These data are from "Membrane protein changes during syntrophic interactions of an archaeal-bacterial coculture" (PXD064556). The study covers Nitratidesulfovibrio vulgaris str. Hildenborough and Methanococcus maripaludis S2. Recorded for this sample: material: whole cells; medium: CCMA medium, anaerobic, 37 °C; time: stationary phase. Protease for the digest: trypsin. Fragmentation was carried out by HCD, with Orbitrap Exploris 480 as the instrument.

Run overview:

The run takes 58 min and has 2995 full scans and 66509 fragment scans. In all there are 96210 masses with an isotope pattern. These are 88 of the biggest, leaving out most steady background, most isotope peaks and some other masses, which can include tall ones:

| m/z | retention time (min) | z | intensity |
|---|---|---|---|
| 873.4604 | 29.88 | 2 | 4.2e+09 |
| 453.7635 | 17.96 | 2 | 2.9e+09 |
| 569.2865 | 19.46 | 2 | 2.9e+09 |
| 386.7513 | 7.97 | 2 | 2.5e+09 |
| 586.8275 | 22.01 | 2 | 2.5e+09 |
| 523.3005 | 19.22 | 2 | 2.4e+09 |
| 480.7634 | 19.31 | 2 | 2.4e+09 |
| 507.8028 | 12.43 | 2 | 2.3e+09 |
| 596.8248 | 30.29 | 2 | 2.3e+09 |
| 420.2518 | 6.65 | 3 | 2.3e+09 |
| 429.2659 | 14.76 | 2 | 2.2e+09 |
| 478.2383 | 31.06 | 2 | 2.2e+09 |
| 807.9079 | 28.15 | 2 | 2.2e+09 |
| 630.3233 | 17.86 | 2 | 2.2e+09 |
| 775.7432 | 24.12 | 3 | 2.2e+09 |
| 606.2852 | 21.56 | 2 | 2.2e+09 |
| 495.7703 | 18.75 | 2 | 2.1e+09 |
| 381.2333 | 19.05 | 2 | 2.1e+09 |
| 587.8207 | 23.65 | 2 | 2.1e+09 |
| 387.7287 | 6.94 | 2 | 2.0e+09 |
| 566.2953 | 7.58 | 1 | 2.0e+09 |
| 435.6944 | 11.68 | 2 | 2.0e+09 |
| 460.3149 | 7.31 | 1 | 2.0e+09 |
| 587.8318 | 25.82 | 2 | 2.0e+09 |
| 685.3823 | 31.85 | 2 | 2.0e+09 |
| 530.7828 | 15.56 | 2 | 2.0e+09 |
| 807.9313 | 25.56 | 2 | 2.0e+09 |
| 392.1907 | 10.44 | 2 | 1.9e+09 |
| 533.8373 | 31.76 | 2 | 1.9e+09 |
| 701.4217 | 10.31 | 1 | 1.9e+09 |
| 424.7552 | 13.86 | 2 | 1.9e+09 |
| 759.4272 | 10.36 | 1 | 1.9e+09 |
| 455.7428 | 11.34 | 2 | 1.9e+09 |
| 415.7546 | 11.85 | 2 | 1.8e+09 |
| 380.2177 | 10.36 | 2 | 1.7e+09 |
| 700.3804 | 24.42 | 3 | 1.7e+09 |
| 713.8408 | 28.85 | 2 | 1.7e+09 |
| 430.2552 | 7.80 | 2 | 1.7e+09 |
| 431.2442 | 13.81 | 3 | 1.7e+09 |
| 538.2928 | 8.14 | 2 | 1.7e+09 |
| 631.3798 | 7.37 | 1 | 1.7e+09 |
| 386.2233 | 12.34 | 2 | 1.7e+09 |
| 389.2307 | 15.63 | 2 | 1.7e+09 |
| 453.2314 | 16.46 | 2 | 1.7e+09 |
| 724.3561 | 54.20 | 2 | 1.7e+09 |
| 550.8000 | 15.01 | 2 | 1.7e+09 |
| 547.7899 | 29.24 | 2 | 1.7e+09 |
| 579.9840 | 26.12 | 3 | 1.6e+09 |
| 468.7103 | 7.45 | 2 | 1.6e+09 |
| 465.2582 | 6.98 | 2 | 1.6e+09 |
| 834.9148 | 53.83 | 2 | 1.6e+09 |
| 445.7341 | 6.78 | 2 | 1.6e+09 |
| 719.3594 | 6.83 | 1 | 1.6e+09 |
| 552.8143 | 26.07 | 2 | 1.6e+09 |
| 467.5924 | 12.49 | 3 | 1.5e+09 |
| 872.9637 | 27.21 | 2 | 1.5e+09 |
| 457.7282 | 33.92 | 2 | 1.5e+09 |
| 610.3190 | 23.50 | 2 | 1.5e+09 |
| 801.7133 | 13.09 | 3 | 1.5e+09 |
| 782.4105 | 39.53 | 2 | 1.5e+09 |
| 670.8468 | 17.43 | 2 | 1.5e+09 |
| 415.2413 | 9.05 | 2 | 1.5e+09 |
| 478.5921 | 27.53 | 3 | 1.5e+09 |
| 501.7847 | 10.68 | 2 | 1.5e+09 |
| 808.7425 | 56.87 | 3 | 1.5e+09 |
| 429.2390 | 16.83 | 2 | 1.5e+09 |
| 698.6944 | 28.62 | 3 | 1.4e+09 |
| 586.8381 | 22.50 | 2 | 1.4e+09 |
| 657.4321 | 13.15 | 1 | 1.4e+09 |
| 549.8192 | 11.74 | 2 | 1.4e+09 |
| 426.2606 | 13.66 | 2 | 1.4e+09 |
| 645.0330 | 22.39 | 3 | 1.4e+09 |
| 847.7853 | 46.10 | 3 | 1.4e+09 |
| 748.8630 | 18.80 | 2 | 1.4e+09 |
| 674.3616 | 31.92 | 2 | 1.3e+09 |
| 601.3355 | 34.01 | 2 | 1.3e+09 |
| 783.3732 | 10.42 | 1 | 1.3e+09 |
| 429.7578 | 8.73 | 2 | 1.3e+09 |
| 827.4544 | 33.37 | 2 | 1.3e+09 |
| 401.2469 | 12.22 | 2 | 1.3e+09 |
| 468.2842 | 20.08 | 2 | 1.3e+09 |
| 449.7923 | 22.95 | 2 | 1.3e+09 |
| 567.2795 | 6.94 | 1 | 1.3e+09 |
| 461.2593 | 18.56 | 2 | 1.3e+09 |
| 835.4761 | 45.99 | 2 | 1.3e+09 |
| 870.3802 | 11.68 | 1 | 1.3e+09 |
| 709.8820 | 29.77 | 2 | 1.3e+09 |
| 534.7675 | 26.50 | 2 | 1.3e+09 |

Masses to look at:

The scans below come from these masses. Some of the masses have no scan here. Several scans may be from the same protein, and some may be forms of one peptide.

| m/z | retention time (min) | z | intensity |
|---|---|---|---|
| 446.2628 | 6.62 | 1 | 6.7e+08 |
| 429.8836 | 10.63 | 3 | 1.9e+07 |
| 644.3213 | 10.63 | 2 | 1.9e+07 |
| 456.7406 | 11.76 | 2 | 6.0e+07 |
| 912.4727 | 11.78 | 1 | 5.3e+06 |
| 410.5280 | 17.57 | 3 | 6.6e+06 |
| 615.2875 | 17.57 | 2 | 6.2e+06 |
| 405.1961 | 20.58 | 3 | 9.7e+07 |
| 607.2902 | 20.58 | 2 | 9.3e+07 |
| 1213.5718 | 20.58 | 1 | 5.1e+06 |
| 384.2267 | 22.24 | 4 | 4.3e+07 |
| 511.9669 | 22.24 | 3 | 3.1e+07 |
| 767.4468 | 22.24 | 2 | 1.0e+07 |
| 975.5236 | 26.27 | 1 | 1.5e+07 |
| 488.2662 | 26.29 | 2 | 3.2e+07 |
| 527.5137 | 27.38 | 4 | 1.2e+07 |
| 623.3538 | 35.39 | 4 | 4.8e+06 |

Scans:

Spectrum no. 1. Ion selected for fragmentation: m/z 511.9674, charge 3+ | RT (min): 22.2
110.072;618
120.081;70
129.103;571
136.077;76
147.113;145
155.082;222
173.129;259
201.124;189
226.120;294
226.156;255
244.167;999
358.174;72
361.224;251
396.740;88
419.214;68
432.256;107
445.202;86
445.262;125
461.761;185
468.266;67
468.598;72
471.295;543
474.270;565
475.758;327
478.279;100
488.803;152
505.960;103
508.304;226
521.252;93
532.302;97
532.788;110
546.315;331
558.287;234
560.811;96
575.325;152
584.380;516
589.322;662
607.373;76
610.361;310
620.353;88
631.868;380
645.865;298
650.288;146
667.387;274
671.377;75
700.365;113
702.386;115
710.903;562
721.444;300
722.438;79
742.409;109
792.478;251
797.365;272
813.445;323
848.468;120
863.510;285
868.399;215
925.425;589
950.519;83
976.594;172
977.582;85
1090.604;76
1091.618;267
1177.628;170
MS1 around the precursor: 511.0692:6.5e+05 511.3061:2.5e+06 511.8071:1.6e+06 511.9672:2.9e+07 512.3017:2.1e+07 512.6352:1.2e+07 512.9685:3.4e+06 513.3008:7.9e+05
Proposed sequence: ISNKDIAAHLGGLPK
Estimated probability: 99%
Alternatives: nothing close
Fragment assignments:
* 244.167 = y2
* 589.322 = b12++
* 110.072 = Imm-H
* 129.103 = y1-H2O
* 474.270 = y14+++
* 710.903 = y14++
* 471.295 = y5
* 584.380 = y6
* 546.315 = y11++
* 475.758 = b9++
* 813.445 = b8
* 610.361 = y12++
* 721.444 = y7
* 645.865 = b13++
* 863.510 = y9
* 667.387 = y13++
* 1091.618 = y11
* 173.129 = a2
* 226.156 = y2-H2O
* 792.478 = y8
* 361.224 = y7++
* 558.287 = b5
* 201.124 = b2
* 976.594 = y10
* 1177.628 = b12
* 488.803 = y10++
* 147.113 = y1
* 445.262 = y13+++
* 702.386 = y14-NH3++
* 742.409 = b7
* 432.256 = y9++
* 505.960 = parent-H2O+++
* 532.302 = b10++
* 560.811 = b11++
* 396.740 = y8++
* 950.519 = b9
* 671.377 = b6
* 358.174 = internal NKD

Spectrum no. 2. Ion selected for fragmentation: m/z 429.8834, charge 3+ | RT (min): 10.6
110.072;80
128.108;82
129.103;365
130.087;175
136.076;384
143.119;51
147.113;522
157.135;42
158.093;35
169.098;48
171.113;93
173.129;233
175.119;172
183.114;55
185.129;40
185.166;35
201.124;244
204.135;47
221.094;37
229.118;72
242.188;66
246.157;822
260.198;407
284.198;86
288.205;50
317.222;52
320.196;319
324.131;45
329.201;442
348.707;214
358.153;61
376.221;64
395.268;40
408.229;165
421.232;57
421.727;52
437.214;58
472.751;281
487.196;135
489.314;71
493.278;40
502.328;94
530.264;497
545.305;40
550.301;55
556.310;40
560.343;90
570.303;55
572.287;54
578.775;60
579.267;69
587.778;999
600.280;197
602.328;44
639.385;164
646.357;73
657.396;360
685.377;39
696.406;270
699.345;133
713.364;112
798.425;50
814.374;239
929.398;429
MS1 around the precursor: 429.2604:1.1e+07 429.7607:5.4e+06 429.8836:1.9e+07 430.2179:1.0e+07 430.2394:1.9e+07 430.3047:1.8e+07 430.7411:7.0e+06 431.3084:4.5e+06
Proposed sequence: IDDEGRIQDAR
Estimated probability: 99%
Alternatives: nothing close
Fragment assignments:
* 587.778 = y10++
* 246.157 = y2
* 530.264 = y9++
* 472.751 = y8++
* 201.124 = a2
* 175.119 = y1
* 408.229 = y7++
* 229.118 = b2
* 579.267 = y10-NH3++
* 578.775 = y10-H2O++
* 798.425 = y7-NH3
* 602.328 = y5
* 158.093 = y1-NH3
Apparently also in the isolation window: YGHEILK, 2+, precursor 430.24. Ions: y1 147.113, b2 221.094, y2 260.198, b3 358.153, b4 487.196, y4 502.328, b5 600.280, y5 639.385, y6 696.406, b6 713.364

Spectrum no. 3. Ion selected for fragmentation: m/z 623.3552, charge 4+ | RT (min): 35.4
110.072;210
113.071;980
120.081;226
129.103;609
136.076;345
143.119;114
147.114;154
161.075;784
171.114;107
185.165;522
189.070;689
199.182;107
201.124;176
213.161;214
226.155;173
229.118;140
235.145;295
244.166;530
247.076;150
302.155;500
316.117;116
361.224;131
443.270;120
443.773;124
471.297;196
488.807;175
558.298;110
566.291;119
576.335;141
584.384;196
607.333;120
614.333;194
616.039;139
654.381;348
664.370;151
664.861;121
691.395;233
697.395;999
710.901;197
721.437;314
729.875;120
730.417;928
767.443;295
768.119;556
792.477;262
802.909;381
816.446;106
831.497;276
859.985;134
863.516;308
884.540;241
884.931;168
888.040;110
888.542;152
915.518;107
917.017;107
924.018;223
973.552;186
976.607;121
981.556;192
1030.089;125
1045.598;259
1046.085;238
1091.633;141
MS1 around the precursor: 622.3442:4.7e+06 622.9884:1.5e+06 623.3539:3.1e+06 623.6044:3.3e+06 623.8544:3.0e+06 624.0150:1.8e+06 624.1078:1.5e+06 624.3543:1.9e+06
Against scan 1, the neutral mass is about 956.51 Da heavier. Recurring here: scan 1's y7, y7++, y8, y9, y10, y10++, y11 and y14++.
Proposed sequence: GMLVEDALKISNKDIAAHLGGLPK
Estimated probability: 99%
Alternatives: nothing close
Fragment assignments:
* 697.395 = y20+++
* 730.417 = y21+++
* 161.075 = a2
* 189.070 = b2
* 129.103 = y1-H2O
* 768.119 = y22+++
* 244.166 = y2
* 185.165 = internal LV-CO
* 302.155 = b3
* 654.381 = y19+++
* 721.437 = y7
* 863.516 = y9
* 767.443 = y15++
* 831.497 = y16++
* 792.477 = y8
* 1045.598 = y20++
* 691.395 = b13-H2O++
* 213.161 = internal LV
* 110.072 = Imm-H
* 710.901 = y14++
* 471.297 = y5
* 584.384 = y6
* 201.124 = internal IS
* 488.807 = y10++
* 226.155 = y2-H2O
* 147.114 = y1
* 888.542 = y17++ 13C
* 576.335 = y22++++
* 1091.633 = y11
* 229.118 = internal VE
* 616.039 = y18+++
* 361.224 = y7++
* 976.607 = y10
* 316.117 = internal EDA
* 143.119 = internal LG-CO
* 888.040 = y17++
* 171.114 = internal LG

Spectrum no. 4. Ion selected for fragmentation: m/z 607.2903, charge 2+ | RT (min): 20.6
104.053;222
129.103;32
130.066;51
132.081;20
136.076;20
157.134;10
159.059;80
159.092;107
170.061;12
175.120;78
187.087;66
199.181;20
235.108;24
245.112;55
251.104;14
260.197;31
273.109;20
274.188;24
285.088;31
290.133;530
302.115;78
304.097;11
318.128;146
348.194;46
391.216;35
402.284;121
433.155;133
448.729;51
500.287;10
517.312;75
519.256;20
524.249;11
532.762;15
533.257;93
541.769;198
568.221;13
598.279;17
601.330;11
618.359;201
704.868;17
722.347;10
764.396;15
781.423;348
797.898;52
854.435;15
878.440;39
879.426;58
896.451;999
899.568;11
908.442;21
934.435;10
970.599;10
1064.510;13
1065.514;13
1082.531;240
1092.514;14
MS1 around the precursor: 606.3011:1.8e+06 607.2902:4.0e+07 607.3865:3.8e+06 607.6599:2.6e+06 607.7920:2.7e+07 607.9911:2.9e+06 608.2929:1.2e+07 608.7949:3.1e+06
Proposed sequence: MWDYTDKVR
Estimated probability: 99%
Alternatives: nothing close
Fragment assignments:
* 896.451 = y7
* 290.133 = a2
* 781.423 = y6
* 1082.531 = y8
* 104.053 = Imm-M
* 618.359 = y5
* 541.769 = y8++
* 318.128 = b2
* 433.155 = b3
* 402.284 = y3
* 159.092 = Imm-W
* 533.257 = y8-NH3++
* 302.115 = internal WD
* 175.120 = y1
* 517.312 = y4
* 879.426 = y7-NH3
* 448.729 = y7++
* 878.440 = y7-H2O
* 391.216 = y6++
* 274.188 = y2
* 136.076 = Imm-Y
* 598.279 = parent-H2O++
* 764.396 = y6-NH3
* 532.762 = y8-H2O++
* 601.330 = y5-NH3
* 500.287 = y4-NH3

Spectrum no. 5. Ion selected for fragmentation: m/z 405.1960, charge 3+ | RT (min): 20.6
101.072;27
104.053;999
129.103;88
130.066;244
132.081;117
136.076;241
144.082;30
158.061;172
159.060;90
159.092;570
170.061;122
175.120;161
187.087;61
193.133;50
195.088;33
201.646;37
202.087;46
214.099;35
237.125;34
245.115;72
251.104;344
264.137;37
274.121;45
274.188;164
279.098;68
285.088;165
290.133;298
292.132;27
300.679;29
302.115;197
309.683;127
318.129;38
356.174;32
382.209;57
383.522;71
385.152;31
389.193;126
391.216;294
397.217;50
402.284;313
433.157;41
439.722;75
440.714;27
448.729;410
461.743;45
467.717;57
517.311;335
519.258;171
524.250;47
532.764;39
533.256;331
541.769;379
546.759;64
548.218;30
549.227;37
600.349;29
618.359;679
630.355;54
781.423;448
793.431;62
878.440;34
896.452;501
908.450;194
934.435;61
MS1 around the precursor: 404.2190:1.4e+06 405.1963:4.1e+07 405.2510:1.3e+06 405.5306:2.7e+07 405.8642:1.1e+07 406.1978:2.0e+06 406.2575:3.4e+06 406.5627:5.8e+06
Same neutral mass as scan 4, at another charge and at about the same time. Recurring here: that scan's y3, y4, y5, y6, y6++, y7, y7++ and y8++.
Proposed sequence: MWDYTDKVR
Estimated probability: 99%
Alternatives: nothing close
Fragment assignments:
* 104.053 = Imm-M
* 618.359 = y5
* 159.092 = Imm-W
* 896.452 = y7
* 781.423 = y6
* 448.729 = y7++
* 541.769 = y8++
* 251.104 = internal DY-CO
* 517.311 = y4
* 533.256 = y8-NH3++
* 402.284 = y3
* 290.133 = a2
* 391.216 = y6++
* 136.076 = Imm-Y
* 302.115 = internal WD
* 274.188 = y2
* 175.120 = y1
* 309.683 = y5++
* 439.722 = y7-H2O++
* 279.098 = internal DY
* 382.209 = y6-H2O++
* 193.133 = y3-NH3++
* 274.121 = internal WD-CO
* 433.157 = b3
* 532.764 = y8-H2O++
* 318.129 = b2
* 201.646 = y3++
* 878.440 = y7-H2O
* 600.349 = y5-H2O
* 300.679 = y5-H2O++

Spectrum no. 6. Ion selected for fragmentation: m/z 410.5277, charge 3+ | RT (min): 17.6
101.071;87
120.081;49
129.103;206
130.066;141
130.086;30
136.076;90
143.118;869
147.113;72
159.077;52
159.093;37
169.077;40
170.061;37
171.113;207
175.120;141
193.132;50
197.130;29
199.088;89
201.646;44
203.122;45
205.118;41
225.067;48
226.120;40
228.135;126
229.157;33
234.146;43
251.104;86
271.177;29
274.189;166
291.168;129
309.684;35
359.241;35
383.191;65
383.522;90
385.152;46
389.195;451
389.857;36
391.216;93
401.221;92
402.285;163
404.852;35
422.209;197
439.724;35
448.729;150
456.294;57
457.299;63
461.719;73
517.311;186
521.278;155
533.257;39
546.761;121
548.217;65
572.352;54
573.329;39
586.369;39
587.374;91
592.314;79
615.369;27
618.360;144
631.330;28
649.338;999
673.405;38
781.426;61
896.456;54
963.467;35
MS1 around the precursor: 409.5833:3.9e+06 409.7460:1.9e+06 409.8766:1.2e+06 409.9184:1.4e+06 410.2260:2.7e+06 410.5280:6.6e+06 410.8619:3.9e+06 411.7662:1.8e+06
Relative to scan 5, this peptide measures about 16.00 Da heavier. Shared peaks include scan 5's y3++, y4, y5, y5++, y6, y6++, y7 and y7++.
Proposed sequence: M(ox)WDYTDKVR
Estimated probability: 99%
Alternatives: nothing close
Fragment assignments:
* 389.195 = parent-CH4SO+++
* 517.311 = y4
* 274.189 = y2
* 402.285 = y3
* 448.729 = y7++
* 618.360 = y5
* 175.120 = y1
* 391.216 = y6++
* 136.076 = Imm-Y
* 548.217 = b4-CH4SO
* 781.426 = y6
* 896.456 = y7
* 193.132 = y3-NH3++
* 385.152 = b3-CH4SO
* 201.646 = y3++
* 533.257 = y8-NH3++
* 159.093 = Imm-W
* 404.852 = parent-NH3+++
* 309.684 = y5++
* 439.724 = y7-H2O++

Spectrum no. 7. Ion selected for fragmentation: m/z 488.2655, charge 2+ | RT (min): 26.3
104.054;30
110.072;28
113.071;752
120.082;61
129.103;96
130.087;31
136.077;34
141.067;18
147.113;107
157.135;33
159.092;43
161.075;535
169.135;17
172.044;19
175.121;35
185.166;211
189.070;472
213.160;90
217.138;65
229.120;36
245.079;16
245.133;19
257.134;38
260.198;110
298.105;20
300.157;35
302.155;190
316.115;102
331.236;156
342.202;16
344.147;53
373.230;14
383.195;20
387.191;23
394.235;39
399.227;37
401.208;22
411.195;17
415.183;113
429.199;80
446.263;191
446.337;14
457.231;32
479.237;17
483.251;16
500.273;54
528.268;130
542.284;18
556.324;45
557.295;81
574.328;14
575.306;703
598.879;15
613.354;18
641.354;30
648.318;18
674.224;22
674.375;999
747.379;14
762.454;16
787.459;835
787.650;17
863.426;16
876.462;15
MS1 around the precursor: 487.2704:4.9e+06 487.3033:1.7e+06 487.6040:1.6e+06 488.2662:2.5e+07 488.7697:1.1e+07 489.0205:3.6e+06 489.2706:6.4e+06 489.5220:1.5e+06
Relative to scan 3, the neutral mass is about 1514.88 Da lighter. Shared peaks include that scan's b2, b3 and y1.
Proposed sequence: GMLVEDALK
Estimated probability: 99%
Alternatives: nothing close
Fragment assignments:
* 674.375 = y6
* 787.459 = y7
* 575.306 = y5
* 161.075 = a2
* 189.070 = b2
* 185.166 = internal LV-CO
* 446.263 = y4
* 302.155 = b3
* 331.236 = y3
* 415.183 = internal VEDA
* 260.198 = y2
* 147.113 = y1
* 316.115 = internal EDA
* 129.103 = y1-H2O
* 213.160 = internal LV
* 557.295 = y5-H2O
* 429.199 = internal EDAL
* 217.138 = internal ML-CO
* 344.147 = internal VED
* 394.235 = y7++
* 229.120 = internal VE
* 300.157 = internal DAL
* 457.231 = internal LVED
* 130.087 = y1-NH3
* 104.054 = Imm-M
* 298.105 = internal EDA-H2O
* 245.133 = internal ML
* 342.202 = internal LVE
* 245.079 = internal ED

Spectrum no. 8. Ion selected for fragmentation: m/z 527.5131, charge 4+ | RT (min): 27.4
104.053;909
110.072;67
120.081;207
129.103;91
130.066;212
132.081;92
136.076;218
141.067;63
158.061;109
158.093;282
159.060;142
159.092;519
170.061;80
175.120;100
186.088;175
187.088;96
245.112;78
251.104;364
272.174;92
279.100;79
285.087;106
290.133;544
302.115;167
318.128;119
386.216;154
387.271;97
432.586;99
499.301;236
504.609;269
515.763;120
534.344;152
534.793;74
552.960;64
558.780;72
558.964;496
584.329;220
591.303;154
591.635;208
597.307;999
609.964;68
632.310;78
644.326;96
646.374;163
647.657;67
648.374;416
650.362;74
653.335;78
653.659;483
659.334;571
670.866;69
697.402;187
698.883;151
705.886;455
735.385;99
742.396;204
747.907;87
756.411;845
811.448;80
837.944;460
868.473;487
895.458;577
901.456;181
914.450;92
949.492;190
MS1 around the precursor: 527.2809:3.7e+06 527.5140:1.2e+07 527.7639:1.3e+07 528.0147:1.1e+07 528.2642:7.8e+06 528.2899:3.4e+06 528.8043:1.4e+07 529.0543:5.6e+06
Compared with scan 5, this peptide measures about 893.46 Da heavier. The peaks in common include scan 5's b2 and y1. Moved by the same mass, divided by the ion's charge: scan 5's y3++ to 648.374 (y10++ here), y5++ to 756.411 (y12++ here), y6++ to 837.944 (y13++ here), y7++ to 895.458 (y14++ here).
Proposed sequence: MWDYTDKVREHFLNPR
Estimated probability: 99%
Alternatives: nothing close
Fragment assignments:
* 597.307 = y14+++
* 104.053 = Imm-M
* 756.411 = y12++
* 895.458 = y14++
* 659.334 = y15+++
* 290.133 = a2
* 159.092 = Imm-W
* 558.964 = y13+++
* 837.944 = y13++
* 705.886 = y11++
* 648.374 = y10++
* 251.104 = internal DY-CO
* 158.093 = y1-NH3
* 504.609 = y12+++
* 499.301 = y4
* 584.329 = y9++
* 136.076 = Imm-Y
* 120.081 = Imm-F
* 302.115 = internal WD
* 646.374 = y5
* 386.216 = y3
* 318.128 = b2
* 175.120 = y1
* 432.586 = y10+++
* 272.174 = y2
* 279.100 = internal DY
* 534.793 = y8++
* 110.072 = Imm-H

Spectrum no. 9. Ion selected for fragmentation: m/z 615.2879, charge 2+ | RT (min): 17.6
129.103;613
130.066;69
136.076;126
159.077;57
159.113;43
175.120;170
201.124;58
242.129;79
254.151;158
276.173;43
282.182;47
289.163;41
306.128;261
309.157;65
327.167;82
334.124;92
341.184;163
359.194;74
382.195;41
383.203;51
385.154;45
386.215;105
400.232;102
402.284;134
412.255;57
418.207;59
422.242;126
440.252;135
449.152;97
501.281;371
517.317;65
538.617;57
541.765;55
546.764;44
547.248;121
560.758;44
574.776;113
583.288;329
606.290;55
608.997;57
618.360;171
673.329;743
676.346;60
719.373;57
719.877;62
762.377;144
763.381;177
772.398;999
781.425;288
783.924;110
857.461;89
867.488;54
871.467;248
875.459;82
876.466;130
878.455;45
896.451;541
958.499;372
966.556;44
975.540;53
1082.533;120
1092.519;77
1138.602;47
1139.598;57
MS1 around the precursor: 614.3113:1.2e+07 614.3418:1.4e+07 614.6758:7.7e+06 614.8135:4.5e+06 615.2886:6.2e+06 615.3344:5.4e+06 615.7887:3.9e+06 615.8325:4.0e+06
The same neutral mass as scan 6, in a different charge state and at about the same time. The peaks in common include that scan's y1, y3, y4, y5, y6 and y7.
Proposed sequence: M(ox)WDYTDKVR
Estimated probability: 99%
Alternatives: nothing close
Fragment assignments:
* 896.451 = y7
* 583.288 = parent-CH4SO++
* 781.425 = y6
* 306.128 = a2
* 618.360 = y5
* 175.120 = y1
* 402.284 = y3
* 136.076 = Imm-Y
* 1082.533 = y8
* 449.152 = b3
* 334.124 = b2
* 517.317 = y4
* 541.765 = y8++
* 385.154 = b3-CH4SO
Apparently also in the isolation window: GTLSVVGDTPQR, 2+, precursor 615.33. Ions: b2 159.077, b4 359.194, y3 400.232, y4 501.281, y6 673.329, y7 772.398, y8 871.467, y9 958.499

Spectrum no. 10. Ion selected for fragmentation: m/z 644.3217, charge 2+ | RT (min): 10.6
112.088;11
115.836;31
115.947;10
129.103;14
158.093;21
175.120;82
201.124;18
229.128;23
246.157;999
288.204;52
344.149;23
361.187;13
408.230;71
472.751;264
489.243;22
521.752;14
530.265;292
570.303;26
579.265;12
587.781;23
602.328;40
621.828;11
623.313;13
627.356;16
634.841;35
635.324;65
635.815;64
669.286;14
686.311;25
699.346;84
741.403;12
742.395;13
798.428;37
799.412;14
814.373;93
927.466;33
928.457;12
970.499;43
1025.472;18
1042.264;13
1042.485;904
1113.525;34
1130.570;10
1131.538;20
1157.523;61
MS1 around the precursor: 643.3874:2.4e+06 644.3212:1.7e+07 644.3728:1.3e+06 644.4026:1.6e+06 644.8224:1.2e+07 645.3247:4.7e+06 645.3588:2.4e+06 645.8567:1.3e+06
Same neutral mass as scan 2, in a different charge state and at about the same time. The peaks in common include that scan's y1, y2, y5, y7++, y8++, y9++ and y10++.
Proposed sequence: IDDEGRIQDAR
Estimated probability: 99%
Alternatives: nothing close
Fragment assignments:
* 246.157 = y2
* 1042.485 = b9
* 530.265 = y9++
* 472.751 = y8++
* 175.120 = y1
* 408.230 = y7++
* 1157.523 = y10-NH3
* 602.328 = y5
* 798.428 = y7-NH3
* 1113.525 = b10
* 927.466 = b8
* 686.311 = b6
* 344.149 = b3
* 587.781 = y10++
* 229.128 = y2-NH3
* 489.243 = y4
* 158.093 = y1-NH3
* 201.124 = a2
* 521.752 = b9++
* 669.286 = b6-NH3
* 361.187 = y3
* 741.403 = y6-NH3
* 579.265 = y10-NH3++
* 112.088 = Imm-R-NH3

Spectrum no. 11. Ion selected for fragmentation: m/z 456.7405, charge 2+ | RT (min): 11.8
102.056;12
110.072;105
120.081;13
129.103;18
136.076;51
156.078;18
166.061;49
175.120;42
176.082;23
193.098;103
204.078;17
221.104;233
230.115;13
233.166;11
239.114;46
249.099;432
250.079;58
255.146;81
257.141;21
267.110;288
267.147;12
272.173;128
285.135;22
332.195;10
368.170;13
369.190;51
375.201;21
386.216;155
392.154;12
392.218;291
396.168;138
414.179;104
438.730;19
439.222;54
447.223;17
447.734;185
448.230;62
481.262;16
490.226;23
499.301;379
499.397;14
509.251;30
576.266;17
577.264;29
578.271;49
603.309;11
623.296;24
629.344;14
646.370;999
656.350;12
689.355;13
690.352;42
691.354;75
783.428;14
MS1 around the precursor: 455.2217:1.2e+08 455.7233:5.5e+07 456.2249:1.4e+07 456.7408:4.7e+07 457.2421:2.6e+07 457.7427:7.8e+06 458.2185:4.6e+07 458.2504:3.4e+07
Compared with scan 8, the neutral mass is about 1194.56 Da lighter. The peaks in common include that scan's y1, y2, y3, y4 and y5.
Proposed sequence: EHFLNPR
Estimated probability: 99%
Alternatives: nothing close
Fragment assignments:
* 646.370 = y5
* 249.099 = b2-H2O
* 499.301 = y4
* 392.218 = y6++
* 267.110 = b2
* 447.734 = parent-H2O++
* 386.216 = y3
* 396.168 = b3-H2O
* 272.173 = y2
* 110.072 = Imm-H
* 414.179 = b3
* 255.146 = y2-NH3
* 448.230 = parent-NH3++
* 369.190 = y3-NH3
* 239.114 = a2
* 175.120 = y1
* 509.251 = b4-H2O
* 623.296 = b5-H2O
* 285.135 = internal HF
* 375.201 = internal FLN
* 257.141 = internal HF-CO
* 629.344 = y5-NH3
* 783.428 = y6
* 120.081 = Imm-F
* 102.056 = a1

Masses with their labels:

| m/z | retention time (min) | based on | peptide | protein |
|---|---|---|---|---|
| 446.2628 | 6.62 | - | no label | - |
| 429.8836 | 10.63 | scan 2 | IDDEGRIQDAR | Nitrogen fixation protein NifU (Q72EB3) |
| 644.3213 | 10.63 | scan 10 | IDDEGRIQDAR | Nitrogen fixation protein NifU (Q72EB3) |
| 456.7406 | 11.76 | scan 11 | EHFLNPR | Nitrogen fixation protein NifU (Q72EB3) |
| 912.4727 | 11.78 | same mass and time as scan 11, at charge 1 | EHFLNPR | Nitrogen fixation protein NifU (Q72EB3) |
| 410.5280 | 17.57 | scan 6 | M(ox)WDYTDKVR | Nitrogen fixation protein NifU (Q72EB3) |
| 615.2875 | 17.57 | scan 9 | M(ox)WDYTDKVR | Nitrogen fixation protein NifU (Q72EB3) |
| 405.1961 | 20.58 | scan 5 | MWDYTDKVR | Nitrogen fixation protein NifU (Q72EB3) |
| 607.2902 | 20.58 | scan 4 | MWDYTDKVR | Nitrogen fixation protein NifU (Q72EB3) |
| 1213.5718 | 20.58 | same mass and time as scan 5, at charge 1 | MWDYTDKVR | Nitrogen fixation protein NifU (Q72EB3) |
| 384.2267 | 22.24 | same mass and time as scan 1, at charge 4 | ISNKDIAAHLGGLPK | Nitrogen fixation protein NifU (Q72EB3) |
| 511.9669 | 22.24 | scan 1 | ISNKDIAAHLGGLPK | Nitrogen fixation protein NifU (Q72EB3) |
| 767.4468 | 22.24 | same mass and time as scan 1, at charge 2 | ISNKDIAAHLGGLPK | Nitrogen fixation protein NifU (Q72EB3) |
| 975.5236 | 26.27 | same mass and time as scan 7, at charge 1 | GMLVEDALK | Nitrogen fixation protein NifU (Q72EB3) |
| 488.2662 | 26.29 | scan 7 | GMLVEDALK | Nitrogen fixation protein NifU (Q72EB3) |
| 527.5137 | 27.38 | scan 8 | MWDYTDKVREHFLNPR | Nitrogen fixation protein NifU (Q72EB3) |
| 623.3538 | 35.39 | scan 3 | GMLVEDALKISNKDIAAHLGGLPK | Nitrogen fixation protein NifU (Q72EB3) |

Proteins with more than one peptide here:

- Scans 1, 2, 3, 4, 5, 6, 7, 8, 9, 10 and 11: 7 peptides of Nitrogen fixation protein NifU (DVU_0665, Q72EB3, Nitratidesulfovibrio vulgaris). These scans cover residues 1-16, 45-55 and 77-100 of its 281 residues.